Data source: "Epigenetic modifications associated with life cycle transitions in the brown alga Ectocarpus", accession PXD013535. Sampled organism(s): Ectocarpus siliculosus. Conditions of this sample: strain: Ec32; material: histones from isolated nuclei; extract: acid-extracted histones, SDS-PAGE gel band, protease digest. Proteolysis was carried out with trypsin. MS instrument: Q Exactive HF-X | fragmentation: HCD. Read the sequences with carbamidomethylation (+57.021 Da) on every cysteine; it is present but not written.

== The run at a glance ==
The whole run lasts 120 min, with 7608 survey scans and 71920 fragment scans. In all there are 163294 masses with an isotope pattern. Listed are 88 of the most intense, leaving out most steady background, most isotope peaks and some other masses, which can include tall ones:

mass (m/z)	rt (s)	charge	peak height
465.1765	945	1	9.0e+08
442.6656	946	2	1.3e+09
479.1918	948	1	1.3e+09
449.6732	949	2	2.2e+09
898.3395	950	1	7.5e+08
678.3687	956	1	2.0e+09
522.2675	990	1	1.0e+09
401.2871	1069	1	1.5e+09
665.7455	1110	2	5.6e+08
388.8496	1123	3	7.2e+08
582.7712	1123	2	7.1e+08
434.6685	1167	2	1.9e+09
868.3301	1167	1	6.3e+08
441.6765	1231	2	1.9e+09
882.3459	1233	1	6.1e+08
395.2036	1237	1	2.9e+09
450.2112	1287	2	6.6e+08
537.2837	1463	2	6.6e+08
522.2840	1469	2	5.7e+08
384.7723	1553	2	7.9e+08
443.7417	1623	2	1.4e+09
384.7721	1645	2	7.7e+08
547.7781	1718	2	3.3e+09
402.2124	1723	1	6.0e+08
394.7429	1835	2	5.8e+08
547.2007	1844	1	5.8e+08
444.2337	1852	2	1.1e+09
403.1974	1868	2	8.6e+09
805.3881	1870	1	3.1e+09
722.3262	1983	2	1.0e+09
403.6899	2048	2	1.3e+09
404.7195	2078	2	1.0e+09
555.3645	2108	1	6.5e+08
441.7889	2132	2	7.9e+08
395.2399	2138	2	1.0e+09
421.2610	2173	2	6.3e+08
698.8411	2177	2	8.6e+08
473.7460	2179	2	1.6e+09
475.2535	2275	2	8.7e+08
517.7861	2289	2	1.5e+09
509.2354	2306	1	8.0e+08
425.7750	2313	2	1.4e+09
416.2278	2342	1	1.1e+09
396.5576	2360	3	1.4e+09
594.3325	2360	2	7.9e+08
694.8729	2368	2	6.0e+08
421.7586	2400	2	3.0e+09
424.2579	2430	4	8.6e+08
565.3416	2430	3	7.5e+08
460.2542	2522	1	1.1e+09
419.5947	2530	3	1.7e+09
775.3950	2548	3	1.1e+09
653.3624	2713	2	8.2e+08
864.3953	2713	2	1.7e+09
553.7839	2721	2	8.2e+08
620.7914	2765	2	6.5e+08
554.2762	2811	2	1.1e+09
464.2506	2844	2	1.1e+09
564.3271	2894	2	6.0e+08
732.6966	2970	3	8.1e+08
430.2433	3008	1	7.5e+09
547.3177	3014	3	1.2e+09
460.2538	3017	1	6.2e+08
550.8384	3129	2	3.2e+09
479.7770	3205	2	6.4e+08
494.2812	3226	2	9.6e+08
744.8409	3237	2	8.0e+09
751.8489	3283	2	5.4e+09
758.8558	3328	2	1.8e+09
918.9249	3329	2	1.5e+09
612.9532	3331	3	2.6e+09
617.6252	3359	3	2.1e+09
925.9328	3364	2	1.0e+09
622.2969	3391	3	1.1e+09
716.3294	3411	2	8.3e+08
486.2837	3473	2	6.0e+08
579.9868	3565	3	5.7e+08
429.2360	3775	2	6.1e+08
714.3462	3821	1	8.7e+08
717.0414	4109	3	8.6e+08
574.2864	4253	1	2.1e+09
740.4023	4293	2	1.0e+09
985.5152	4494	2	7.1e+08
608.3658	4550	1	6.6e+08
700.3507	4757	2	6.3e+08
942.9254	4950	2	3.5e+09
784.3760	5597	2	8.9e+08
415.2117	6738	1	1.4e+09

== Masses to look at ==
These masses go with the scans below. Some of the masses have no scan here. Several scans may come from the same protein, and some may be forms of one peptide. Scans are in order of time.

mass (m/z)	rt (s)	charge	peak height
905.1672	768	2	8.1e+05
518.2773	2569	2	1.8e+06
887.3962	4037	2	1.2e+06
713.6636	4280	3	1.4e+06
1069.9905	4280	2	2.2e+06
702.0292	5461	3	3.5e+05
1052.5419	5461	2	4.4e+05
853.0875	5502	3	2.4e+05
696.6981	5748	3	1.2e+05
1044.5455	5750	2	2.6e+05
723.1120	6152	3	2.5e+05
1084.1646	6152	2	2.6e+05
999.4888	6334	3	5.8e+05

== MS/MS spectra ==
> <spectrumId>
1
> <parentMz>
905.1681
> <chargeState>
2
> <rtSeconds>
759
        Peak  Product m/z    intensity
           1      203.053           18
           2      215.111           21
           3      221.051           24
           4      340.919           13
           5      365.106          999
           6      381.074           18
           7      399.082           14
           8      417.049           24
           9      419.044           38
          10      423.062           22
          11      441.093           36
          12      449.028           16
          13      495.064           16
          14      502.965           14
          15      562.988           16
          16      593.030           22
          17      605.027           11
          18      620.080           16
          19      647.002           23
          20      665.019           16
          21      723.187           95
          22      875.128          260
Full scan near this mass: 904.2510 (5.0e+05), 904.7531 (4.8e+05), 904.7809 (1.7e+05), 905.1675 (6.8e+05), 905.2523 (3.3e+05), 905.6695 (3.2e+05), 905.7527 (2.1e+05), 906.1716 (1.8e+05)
Assigned peaks: nothing assigned
Best match: no confident match

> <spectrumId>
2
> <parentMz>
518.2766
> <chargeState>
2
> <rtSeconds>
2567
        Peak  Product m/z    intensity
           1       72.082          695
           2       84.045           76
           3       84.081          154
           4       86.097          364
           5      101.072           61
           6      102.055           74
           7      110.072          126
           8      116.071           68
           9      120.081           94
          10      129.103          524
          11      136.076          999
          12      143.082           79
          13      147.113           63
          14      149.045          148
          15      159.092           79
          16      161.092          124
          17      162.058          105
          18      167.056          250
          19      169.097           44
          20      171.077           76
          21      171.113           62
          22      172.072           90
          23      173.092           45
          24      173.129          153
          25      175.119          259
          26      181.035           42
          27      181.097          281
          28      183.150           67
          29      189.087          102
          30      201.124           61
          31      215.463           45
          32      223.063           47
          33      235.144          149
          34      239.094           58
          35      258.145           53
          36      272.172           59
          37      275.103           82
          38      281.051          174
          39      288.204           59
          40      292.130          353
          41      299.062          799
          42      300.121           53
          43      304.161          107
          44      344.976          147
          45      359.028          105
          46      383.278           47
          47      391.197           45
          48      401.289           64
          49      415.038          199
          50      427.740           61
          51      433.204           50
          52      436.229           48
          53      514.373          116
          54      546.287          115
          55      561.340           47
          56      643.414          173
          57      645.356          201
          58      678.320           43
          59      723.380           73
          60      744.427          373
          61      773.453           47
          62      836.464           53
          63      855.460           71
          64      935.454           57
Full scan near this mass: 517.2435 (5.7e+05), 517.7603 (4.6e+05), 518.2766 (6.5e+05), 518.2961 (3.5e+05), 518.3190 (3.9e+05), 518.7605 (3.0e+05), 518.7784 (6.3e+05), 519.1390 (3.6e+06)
Assigned peaks: 175.12: y1 +R | 304.16: y2 +E | 433.20: y3 +E | 546.29: y4 +L | 645.36: y5 +V | 744.43: y6 +V | 292.13: b2 +YQ | 391.20: b3 +V | 855.46: y7-NH3 | 427.74: y7-H2O(2+) | 275.10: b2-NH3 | 72.08: immonium V | 84.05: immonium E-H2O | 86.10: immonium L/I | 101.07: immonium Q | 102.06: immonium E | 136.08: immonium Y
Best match: YQVVLEER (prob. 0.99)

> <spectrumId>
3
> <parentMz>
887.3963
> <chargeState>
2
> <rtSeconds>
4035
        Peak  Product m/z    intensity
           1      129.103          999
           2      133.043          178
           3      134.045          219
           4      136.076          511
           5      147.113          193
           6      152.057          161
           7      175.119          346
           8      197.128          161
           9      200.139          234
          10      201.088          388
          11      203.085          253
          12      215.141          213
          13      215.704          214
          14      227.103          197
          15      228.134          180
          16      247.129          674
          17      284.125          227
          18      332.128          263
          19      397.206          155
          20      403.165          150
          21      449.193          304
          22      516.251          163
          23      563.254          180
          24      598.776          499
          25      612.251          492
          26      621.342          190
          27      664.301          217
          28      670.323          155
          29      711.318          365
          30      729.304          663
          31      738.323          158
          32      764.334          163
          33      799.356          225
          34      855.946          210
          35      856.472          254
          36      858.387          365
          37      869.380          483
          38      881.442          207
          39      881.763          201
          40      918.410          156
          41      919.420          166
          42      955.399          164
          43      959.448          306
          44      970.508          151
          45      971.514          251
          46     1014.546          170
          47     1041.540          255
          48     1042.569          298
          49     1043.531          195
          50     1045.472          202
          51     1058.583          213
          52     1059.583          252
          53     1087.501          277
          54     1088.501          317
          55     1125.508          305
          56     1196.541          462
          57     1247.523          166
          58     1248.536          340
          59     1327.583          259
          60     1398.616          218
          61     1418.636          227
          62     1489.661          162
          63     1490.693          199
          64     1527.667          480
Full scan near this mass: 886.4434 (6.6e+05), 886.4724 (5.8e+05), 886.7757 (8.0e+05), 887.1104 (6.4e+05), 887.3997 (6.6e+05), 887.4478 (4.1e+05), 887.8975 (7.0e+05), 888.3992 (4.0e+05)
Assigned peaks: 134.05: y1 +D | 247.13: y2 +I | 1045.47: y10 | 729.30: b7 | 955.40: b9 +PE | 1125.51: b11 +GL | 563.25: b11(2+) | 1196.54: b12 +A | 598.78: b12(2+) | 1327.58: b13 +M | 664.30: b13(2+) | 1398.62: b14 +A | 1527.67: b15 +E | 764.33: b15(2+) | 284.13: internal-GPE | 332.13: internal-MAE | 397.21: internal-PEGL | 403.17: internal-AMAE
Best match: SDDKGPEPEGLAMAEID (prob. 0.99)

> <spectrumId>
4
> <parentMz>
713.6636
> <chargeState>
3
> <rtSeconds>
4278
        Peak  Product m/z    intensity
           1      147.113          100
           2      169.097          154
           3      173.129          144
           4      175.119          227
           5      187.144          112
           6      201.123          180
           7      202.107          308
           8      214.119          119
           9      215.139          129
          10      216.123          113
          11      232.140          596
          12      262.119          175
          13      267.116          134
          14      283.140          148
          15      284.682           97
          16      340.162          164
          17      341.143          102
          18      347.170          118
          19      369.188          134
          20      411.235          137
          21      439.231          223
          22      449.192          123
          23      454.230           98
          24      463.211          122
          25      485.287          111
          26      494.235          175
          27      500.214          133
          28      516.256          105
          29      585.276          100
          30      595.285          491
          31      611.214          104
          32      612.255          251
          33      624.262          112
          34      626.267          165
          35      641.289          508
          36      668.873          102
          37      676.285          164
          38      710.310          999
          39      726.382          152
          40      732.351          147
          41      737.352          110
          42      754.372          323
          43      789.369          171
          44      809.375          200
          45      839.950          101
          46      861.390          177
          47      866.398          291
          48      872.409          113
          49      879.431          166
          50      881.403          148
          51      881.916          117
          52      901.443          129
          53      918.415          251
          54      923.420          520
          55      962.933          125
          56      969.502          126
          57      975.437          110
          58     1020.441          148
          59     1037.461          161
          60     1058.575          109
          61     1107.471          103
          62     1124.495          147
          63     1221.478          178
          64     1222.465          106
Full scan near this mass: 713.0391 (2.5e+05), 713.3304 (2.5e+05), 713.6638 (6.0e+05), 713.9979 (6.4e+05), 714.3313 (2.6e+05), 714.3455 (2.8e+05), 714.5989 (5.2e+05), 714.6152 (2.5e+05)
Assigned peaks: 175.12: y1 +R | 232.14: y2 +G | 347.17: y3 +D | 494.24: y4 +F | 595.29: y5 +T | 710.31: y6 +D | 809.38: y7 +V | 866.40: y8 +G | 923.42: y9 +G | 1037.46: y10 +N | 1124.50: y11 +S | 169.10: b2 +PA | 283.14: b3 +N | 340.16: b4 +G | 439.23: b5 +V | 641.29: b7 +SD | 754.37: b8 +I | 901.44: b9 +F | 1020.44: y10-NH3 | 1107.47: y11-NH3 | 624.26: b7-NH3 | 737.35: b8-NH3 | 411.24: a5 | 726.38: a8 | 214.12: internal-GGV | 262.12: internal-FN
Best match: PANGVSDIFNSNGGVDTFDGR (prob. 0.99)

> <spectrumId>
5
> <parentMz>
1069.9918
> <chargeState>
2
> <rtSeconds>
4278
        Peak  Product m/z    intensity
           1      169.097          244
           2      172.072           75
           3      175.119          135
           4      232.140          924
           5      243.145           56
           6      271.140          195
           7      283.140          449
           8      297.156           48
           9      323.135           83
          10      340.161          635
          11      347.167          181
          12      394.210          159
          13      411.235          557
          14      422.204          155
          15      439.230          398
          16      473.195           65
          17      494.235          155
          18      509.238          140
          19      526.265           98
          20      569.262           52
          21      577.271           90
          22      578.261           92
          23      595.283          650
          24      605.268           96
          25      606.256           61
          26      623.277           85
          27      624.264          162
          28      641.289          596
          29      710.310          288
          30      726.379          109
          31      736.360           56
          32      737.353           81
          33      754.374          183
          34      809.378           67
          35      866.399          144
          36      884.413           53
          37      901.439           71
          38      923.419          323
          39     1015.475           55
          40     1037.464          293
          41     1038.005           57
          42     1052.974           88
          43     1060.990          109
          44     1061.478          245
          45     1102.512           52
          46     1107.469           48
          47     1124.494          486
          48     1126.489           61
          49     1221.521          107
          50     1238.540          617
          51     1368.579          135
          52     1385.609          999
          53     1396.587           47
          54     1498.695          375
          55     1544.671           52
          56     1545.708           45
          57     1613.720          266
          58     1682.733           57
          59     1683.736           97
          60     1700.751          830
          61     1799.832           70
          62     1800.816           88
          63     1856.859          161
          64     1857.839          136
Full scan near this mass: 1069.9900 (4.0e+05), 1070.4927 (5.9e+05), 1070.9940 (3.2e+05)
The same neutral mass as scan 4, in a different charge state and at about the same time. The peaks in common include scan 4's y4, y5, y6, y7, y8, y9, y10 and y11.
Assigned peaks: 175.12: y1 +R | 232.14: y2 +G | 347.17: y3 +D | 494.24: y4 +F | 595.28: y5 +T | 710.31: y6 +D | 809.38: y7 +V | 866.40: y8 +G | 923.42: y9 +G | 1037.46: y10 +N | 1124.49: y11 +S | 1238.54: y12 +N | 1385.61: y13 +F | 1498.70: y14 +I | 1613.72: y15 +D | 1700.75: y16 +S | 1799.83: y17 +V | 169.10: b2 +PA | 283.14: b3 +N | 340.16: b4 +G | 439.23: b5 +V | 526.27: b6 +S | 641.29: b7 +D | 754.37: b8 +I | 901.44: b9 +F | 1015.48: b10 +N | 1102.51: b11 +S | 577.27: y5-H2O | 578.26: y5-NH3 | 1107.47: y11-NH3 | 1221.52: y12-NH3 | 1368.58: y13-NH3 | 1682.73: y16-H2O | 1683.74: y16-NH3 | 323.14: b4-NH3 | 422.20: b5-NH3 | 509.24: b6-NH3 | 623.28: b7-H2O | 624.26: b7-NH3 | 736.36: b8-H2O | 737.35: b8-NH3 | 884.41: b9-NH3 | 411.24: a5 | 726.38: a8 | 1060.99: parent-H2O(2+) | 1061.48: parent-NH3(2+) | 172.07: internal-NG | 271.14: internal-NGV
Best match: PANGVSDIFNSNGGVDTFDGR (prob. 0.99)

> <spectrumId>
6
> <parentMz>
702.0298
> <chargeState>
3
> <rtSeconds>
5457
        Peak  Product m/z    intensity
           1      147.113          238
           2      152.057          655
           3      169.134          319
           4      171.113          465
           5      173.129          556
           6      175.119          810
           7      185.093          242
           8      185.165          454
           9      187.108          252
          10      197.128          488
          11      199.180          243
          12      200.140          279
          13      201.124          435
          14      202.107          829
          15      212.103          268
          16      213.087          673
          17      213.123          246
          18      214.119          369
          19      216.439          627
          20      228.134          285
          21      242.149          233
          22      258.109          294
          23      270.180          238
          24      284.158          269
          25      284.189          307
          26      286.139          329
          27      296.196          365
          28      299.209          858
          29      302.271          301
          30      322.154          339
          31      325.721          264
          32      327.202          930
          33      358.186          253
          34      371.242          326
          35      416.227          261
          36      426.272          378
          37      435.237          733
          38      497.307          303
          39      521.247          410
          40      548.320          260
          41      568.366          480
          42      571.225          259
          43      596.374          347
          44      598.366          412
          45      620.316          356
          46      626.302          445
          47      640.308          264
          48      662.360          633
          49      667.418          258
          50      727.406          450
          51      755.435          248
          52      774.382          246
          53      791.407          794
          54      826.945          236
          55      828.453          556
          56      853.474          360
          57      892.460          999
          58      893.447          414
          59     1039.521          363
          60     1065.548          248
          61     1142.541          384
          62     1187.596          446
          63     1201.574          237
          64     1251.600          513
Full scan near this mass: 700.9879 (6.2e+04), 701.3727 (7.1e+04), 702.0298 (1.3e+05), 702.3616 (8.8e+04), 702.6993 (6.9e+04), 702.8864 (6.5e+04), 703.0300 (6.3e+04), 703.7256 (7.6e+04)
Assigned peaks: 175.12: y1 +R | 322.15: y2 +M[Oxidation] | 435.24: y3 +L | 548.32: y4 +L | 662.36: y5 +N | 791.41: y6 +E | 892.46: y7 +T | 1039.52: y8 +F | 1251.60: y10 +PD | 626.30: y10(2+) | 214.12: b3 +VGG | 327.20: b4 +I | 426.27: b5 +V | 596.37: b7 +GL | 667.42: b8 +A | 853.47: b10 +AD | 1065.55: b12 +PD | 371.24: y3-CH4SO | 598.37: y5-CH4SO | 727.41: y6-CH4SO | 774.38: y6-NH3 | 828.45: y7-CH4SO | 1187.60: y10-CH4SO | 299.21: a4 | 228.13: internal-GGI | 242.15: internal-GLA | 258.11: internal-AAD | 270.18: internal-GIV
Best match: VGGIVGLAADPDFTENLLM[Oxidation]R (prob. 0.99)

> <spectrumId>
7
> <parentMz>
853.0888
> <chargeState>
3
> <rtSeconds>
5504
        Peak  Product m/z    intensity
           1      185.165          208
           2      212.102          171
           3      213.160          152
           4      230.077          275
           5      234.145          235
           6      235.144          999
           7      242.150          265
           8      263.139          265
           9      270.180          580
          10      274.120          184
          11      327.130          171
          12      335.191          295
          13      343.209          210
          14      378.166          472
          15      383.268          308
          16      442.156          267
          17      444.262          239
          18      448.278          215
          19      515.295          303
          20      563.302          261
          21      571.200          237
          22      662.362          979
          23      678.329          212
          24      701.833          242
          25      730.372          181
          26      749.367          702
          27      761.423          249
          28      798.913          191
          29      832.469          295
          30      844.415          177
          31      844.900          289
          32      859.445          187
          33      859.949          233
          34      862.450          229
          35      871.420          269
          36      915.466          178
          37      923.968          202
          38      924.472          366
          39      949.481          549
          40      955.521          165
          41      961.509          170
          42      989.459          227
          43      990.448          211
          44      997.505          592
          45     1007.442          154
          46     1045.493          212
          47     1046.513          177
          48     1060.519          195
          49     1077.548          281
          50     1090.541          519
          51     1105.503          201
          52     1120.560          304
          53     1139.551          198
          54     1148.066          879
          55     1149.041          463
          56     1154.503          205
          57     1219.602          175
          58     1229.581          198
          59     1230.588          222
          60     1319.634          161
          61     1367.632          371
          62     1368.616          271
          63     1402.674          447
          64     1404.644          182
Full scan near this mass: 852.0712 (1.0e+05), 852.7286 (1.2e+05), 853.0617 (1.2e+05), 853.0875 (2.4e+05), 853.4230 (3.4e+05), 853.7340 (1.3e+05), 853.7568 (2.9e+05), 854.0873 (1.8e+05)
Assigned peaks: 234.15: y2 +SK | 335.19: y3 +T | 448.28: y4 +I | 563.30: y5 +D | 678.33: y6 +D | 749.37: y7 +A | 862.45: y8 +I | 949.48: y9 +S | 1077.55: y10 +Q | 859.45: y15(2+) | 923.97: y16(2+) +E | 997.51: y17(2+) +F | 1090.54: y18(2+) +W | 1148.07: y19(2+) +D | 1229.58: y20(2+) +Y | 263.14: b2 +VY | 378.17: b3 +D | 1367.63: b10 | 1060.52: y10-NH3 | 915.47: y16-NH3(2+) | 1139.55: y19-NH3(2+) | 989.46: b16-NH3(2+) | 235.14: a2 | 859.95: y15(2+) M+1 | 924.47: y16(2+) M+1
Best match: VYDWFEERLEIQSIADDITSK (prob. 0.99)
Another precursor seems to contribute: QLLDFADM[Oxidation]GFPNDDEAVFATPAR/3 at m/z 852.73, with 242.15: b2 | 343.21: y3 | 515.30: y5 | 662.36: y6 | 832.47: y8 | 961.51: y9 | 1007.44: b9

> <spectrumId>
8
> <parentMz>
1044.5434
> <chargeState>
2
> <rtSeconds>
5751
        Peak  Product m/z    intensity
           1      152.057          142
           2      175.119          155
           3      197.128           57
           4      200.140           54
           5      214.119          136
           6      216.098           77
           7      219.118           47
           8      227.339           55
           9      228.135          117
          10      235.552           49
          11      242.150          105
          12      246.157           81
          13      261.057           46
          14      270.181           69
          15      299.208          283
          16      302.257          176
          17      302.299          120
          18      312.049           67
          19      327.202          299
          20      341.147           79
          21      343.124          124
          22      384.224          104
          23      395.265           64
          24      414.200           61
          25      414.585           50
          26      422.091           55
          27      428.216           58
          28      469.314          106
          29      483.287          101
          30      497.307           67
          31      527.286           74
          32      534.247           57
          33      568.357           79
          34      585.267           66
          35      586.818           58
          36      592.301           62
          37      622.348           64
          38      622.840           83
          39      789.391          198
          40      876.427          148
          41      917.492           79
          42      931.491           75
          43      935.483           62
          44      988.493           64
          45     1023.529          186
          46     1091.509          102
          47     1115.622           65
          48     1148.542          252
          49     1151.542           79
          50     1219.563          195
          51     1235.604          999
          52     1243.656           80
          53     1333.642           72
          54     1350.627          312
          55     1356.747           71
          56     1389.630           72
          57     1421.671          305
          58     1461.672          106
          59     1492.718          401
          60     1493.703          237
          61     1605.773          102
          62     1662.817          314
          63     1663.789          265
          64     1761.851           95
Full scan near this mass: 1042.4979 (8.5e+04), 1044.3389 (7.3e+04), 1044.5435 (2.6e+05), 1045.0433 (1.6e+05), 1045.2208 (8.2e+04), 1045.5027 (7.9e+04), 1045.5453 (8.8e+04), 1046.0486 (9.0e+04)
Relative to scan 6, this peptide measures about 16.00 Da lighter. The peaks in common include that scan's b3, b4 and y1. Moved by the same mass: that scan's y8 to 1023.53, y10 to 1235.60.
Assigned peaks: 175.12: y1 +R | 1023.53: y8 | 1235.60: y10 +PD | 1350.63: y11 +D | 1421.67: y12 +A | 1492.72: y13 +A | 1605.77: y14 +L | 1662.82: y15 +G | 214.12: b3 +VGG | 327.20: b4 +I | 483.29: b6 +VG | 299.21: a4 | 200.14: internal-NL-CO | 228.14: internal-NL | 242.15: internal-GLA | 270.18: internal-GIV
Best match: VGGIVGLAADPDFTENLLMR (prob. 0.99)

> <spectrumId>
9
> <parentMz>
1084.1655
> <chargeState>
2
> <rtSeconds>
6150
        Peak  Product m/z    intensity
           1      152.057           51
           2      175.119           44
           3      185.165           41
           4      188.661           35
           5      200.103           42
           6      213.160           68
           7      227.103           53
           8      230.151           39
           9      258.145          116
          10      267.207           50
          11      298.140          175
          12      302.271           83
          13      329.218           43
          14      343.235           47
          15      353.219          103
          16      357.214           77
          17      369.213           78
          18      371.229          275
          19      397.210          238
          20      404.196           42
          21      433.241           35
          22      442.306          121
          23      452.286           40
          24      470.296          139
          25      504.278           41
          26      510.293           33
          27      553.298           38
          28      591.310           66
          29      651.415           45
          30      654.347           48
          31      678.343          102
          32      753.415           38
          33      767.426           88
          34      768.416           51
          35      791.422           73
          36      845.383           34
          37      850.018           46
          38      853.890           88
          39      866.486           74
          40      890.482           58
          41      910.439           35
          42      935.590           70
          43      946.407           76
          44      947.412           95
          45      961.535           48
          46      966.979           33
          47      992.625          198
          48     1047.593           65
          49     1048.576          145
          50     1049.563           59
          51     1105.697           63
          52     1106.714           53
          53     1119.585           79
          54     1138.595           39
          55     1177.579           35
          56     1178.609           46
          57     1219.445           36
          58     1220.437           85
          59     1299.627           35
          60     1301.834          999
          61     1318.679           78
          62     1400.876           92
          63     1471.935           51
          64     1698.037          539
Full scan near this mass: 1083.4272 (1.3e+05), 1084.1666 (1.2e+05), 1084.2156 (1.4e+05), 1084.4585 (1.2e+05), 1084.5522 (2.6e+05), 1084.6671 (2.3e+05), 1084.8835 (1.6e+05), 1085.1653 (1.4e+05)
Assigned peaks: 175.12: y1 +R | 935.59: y8 | 992.63: y9 +G | 1105.70: y10 +I | 1301.83: y12 +PV | 651.42: y12(2+) | 1400.88: y13 +V | 1471.94: y14 +A | 1698.04: y16 +PE | 213.16: b2 +IV | 371.23: b4 +TG | 470.30: b5 +V | 767.43: b8 +PEA | 866.49: b9 +V | 353.22: b4-H2O | 452.29: b5-H2O | 185.17: a2 | 343.24: a4 | 227.10: internal-PE | 258.15: internal-VTG | 298.14: internal-PEA | 357.21: internal-VTGV | 397.21: internal-VPEA
Best match: IVTGVPEAVPVIGPPIVQLLR (prob. 0.99)

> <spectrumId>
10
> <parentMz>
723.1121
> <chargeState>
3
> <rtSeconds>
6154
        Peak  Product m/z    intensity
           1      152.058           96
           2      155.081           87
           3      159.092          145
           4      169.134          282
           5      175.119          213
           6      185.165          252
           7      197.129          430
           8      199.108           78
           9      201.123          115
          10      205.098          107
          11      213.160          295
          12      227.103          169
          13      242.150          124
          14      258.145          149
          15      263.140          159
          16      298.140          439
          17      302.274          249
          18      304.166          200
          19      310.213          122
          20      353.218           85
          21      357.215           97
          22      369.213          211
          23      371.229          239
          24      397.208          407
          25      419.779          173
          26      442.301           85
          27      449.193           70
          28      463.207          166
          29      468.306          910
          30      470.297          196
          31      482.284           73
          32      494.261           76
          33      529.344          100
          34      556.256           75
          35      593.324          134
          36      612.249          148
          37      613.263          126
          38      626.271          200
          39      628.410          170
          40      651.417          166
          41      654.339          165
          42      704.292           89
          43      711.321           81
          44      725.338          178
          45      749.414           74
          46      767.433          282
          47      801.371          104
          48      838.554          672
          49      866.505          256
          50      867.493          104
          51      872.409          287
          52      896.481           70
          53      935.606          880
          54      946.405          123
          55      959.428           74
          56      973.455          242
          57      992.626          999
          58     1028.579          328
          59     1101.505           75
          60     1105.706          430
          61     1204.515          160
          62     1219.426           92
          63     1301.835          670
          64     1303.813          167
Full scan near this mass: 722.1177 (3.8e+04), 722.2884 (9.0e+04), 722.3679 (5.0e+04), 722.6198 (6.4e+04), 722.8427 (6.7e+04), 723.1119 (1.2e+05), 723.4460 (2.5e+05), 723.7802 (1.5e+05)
Same neutral mass as scan 9, at another charge and at about the same time. Recurring here: scan 9's b8, b9, y1, y8, y9, y10, y12 and y12(2+).
Assigned peaks: 175.12: y1 +R | 529.34: y4 +QLL | 628.41: y5 +V | 838.55: y7 +PI | 419.78: y7(2+) | 935.61: y8 +P | 468.31: y8(2+) | 992.63: y9 +G | 1105.71: y10 +I | 1301.84: y12 +PV | 651.42: y12(2+) | 213.16: b2 +IV | 371.23: b4 +TG | 470.30: b5 +V | 767.43: b8 +PEA | 866.51: b9 +V | 353.22: b4-H2O | 749.41: b8-H2O | 185.17: a2 | 442.30: a5 | 155.08: internal-GP | 169.13: internal-VP-CO | 197.13: internal-VP | 199.11: internal-PE-CO | 201.12: internal-VT | 227.10: internal-PE | 242.15: internal-QL | 258.15: internal-VTG | 298.14: internal-PEA | 310.21: internal-PVI | 357.22: internal-VTGV | 397.21: internal-VPEA | 494.26: internal-PEAVP
Best match: IVTGVPEAVPVIGPPIVQLLR (prob. 0.99)

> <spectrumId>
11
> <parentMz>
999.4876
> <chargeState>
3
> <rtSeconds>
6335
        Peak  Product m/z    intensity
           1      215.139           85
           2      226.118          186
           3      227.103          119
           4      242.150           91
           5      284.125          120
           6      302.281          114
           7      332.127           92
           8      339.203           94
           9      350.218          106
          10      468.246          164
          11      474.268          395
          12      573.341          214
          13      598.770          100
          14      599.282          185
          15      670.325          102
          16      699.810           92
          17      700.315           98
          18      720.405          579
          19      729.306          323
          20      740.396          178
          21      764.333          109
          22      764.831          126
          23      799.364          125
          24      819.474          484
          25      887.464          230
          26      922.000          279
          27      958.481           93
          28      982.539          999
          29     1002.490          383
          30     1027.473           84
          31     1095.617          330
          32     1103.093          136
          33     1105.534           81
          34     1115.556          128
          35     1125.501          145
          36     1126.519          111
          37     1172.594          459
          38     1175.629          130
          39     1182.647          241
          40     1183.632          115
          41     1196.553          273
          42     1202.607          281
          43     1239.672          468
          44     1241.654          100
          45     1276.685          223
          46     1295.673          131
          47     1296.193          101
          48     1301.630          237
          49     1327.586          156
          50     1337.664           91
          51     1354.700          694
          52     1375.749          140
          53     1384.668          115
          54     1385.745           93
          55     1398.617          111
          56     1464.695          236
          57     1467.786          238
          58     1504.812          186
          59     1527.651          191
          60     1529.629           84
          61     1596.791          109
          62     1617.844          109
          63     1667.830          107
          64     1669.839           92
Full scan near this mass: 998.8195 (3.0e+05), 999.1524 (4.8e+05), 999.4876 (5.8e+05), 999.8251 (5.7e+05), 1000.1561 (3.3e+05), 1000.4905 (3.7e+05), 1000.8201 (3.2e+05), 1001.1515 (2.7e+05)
Assigned peaks: 474.27: y4 | 573.34: y5 +V | 720.41: y6 +F | 819.47: y7 +V | 982.54: y8 +Y | 1095.62: y9 +I | 1182.65: y10 +S | 1239.67: y11 +G | 1354.70: y12 +D | 1467.79: y13 +I | 729.31: b7 | 1125.50: b11 | 1196.55: b12 +A | 598.77: b12(2+) | 1327.59: b13 +M | 1398.62: b14 +A | 699.81: b14(2+) | 1527.65: b15 +E | 764.33: b15(2+) | 1337.66: y12-NH3 | 227.10: internal-PE | 242.15: internal-GLA | 284.13: internal-GPE | 332.13: internal-MAE | 468.25: internal-PEGLA | 599.28: internal-PEGLAM | 700.32: b14(2+) M+1 | 764.83: b15(2+) M+1
Best match: SDDKGPEPEGLAMAEIDGSIYVFVGLER selected as M+2 (prob. 0.99)

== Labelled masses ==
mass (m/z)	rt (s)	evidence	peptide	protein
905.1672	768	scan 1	unassigned	-
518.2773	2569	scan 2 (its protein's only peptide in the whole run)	YQVVLEER	Tyrosinase (D7G3A2) (rests on one peptide)
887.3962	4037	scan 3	SDDKGPEPEGLAMAEID	Alkaline phosphatase (D7FLI4)
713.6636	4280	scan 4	PANGVSDIFNSNGGVDTFDGR	Alkaline phosphatase (D7FLI4)
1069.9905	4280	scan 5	PANGVSDIFNSNGGVDTFDGR	Alkaline phosphatase (D7FLI4)
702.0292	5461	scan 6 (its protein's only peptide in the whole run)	VGGIVGLAADPDFTENLLM[Oxidation]R	Alpha/beta hydrolase fold (D8LKL7) (rests on one peptide)
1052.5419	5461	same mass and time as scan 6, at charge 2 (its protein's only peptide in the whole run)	VGGIVGLAADPDFTENLLM[Oxidation]R	Alpha/beta hydrolase fold (D8LKL7) (rests on one peptide)
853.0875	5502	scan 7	VYDWFEERLEIQSIADDITSK	petB
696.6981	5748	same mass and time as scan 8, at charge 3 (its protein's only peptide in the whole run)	VGGIVGLAADPDFTENLLMR	Alpha/beta hydrolase fold (D8LKL7) (rests on one peptide)
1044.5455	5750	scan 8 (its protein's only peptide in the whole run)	VGGIVGLAADPDFTENLLMR	Alpha/beta hydrolase fold (D8LKL7) (rests on one peptide)
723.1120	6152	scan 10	IVTGVPEAVPVIGPPIVQLLR	petB
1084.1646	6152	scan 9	IVTGVPEAVPVIGPPIVQLLR	petB
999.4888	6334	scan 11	SDDKGPEPEGLAMAEIDGSIYVFVGLER selected as M+2	Alkaline phosphatase (D7FLI4)

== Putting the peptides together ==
- Scans 3, 4, 5 and 11: 3 peptides of Alkaline phosphatase (Esi_0016_0048, D7FLI4). These scans cover residues 388-436 of its 503 residues.
- Scans 7, 9 and 10: 2 peptides of Cytochrome b6 (petB, D1J798). These scans cover residues 4-24 and 150-170 of its 215 residues.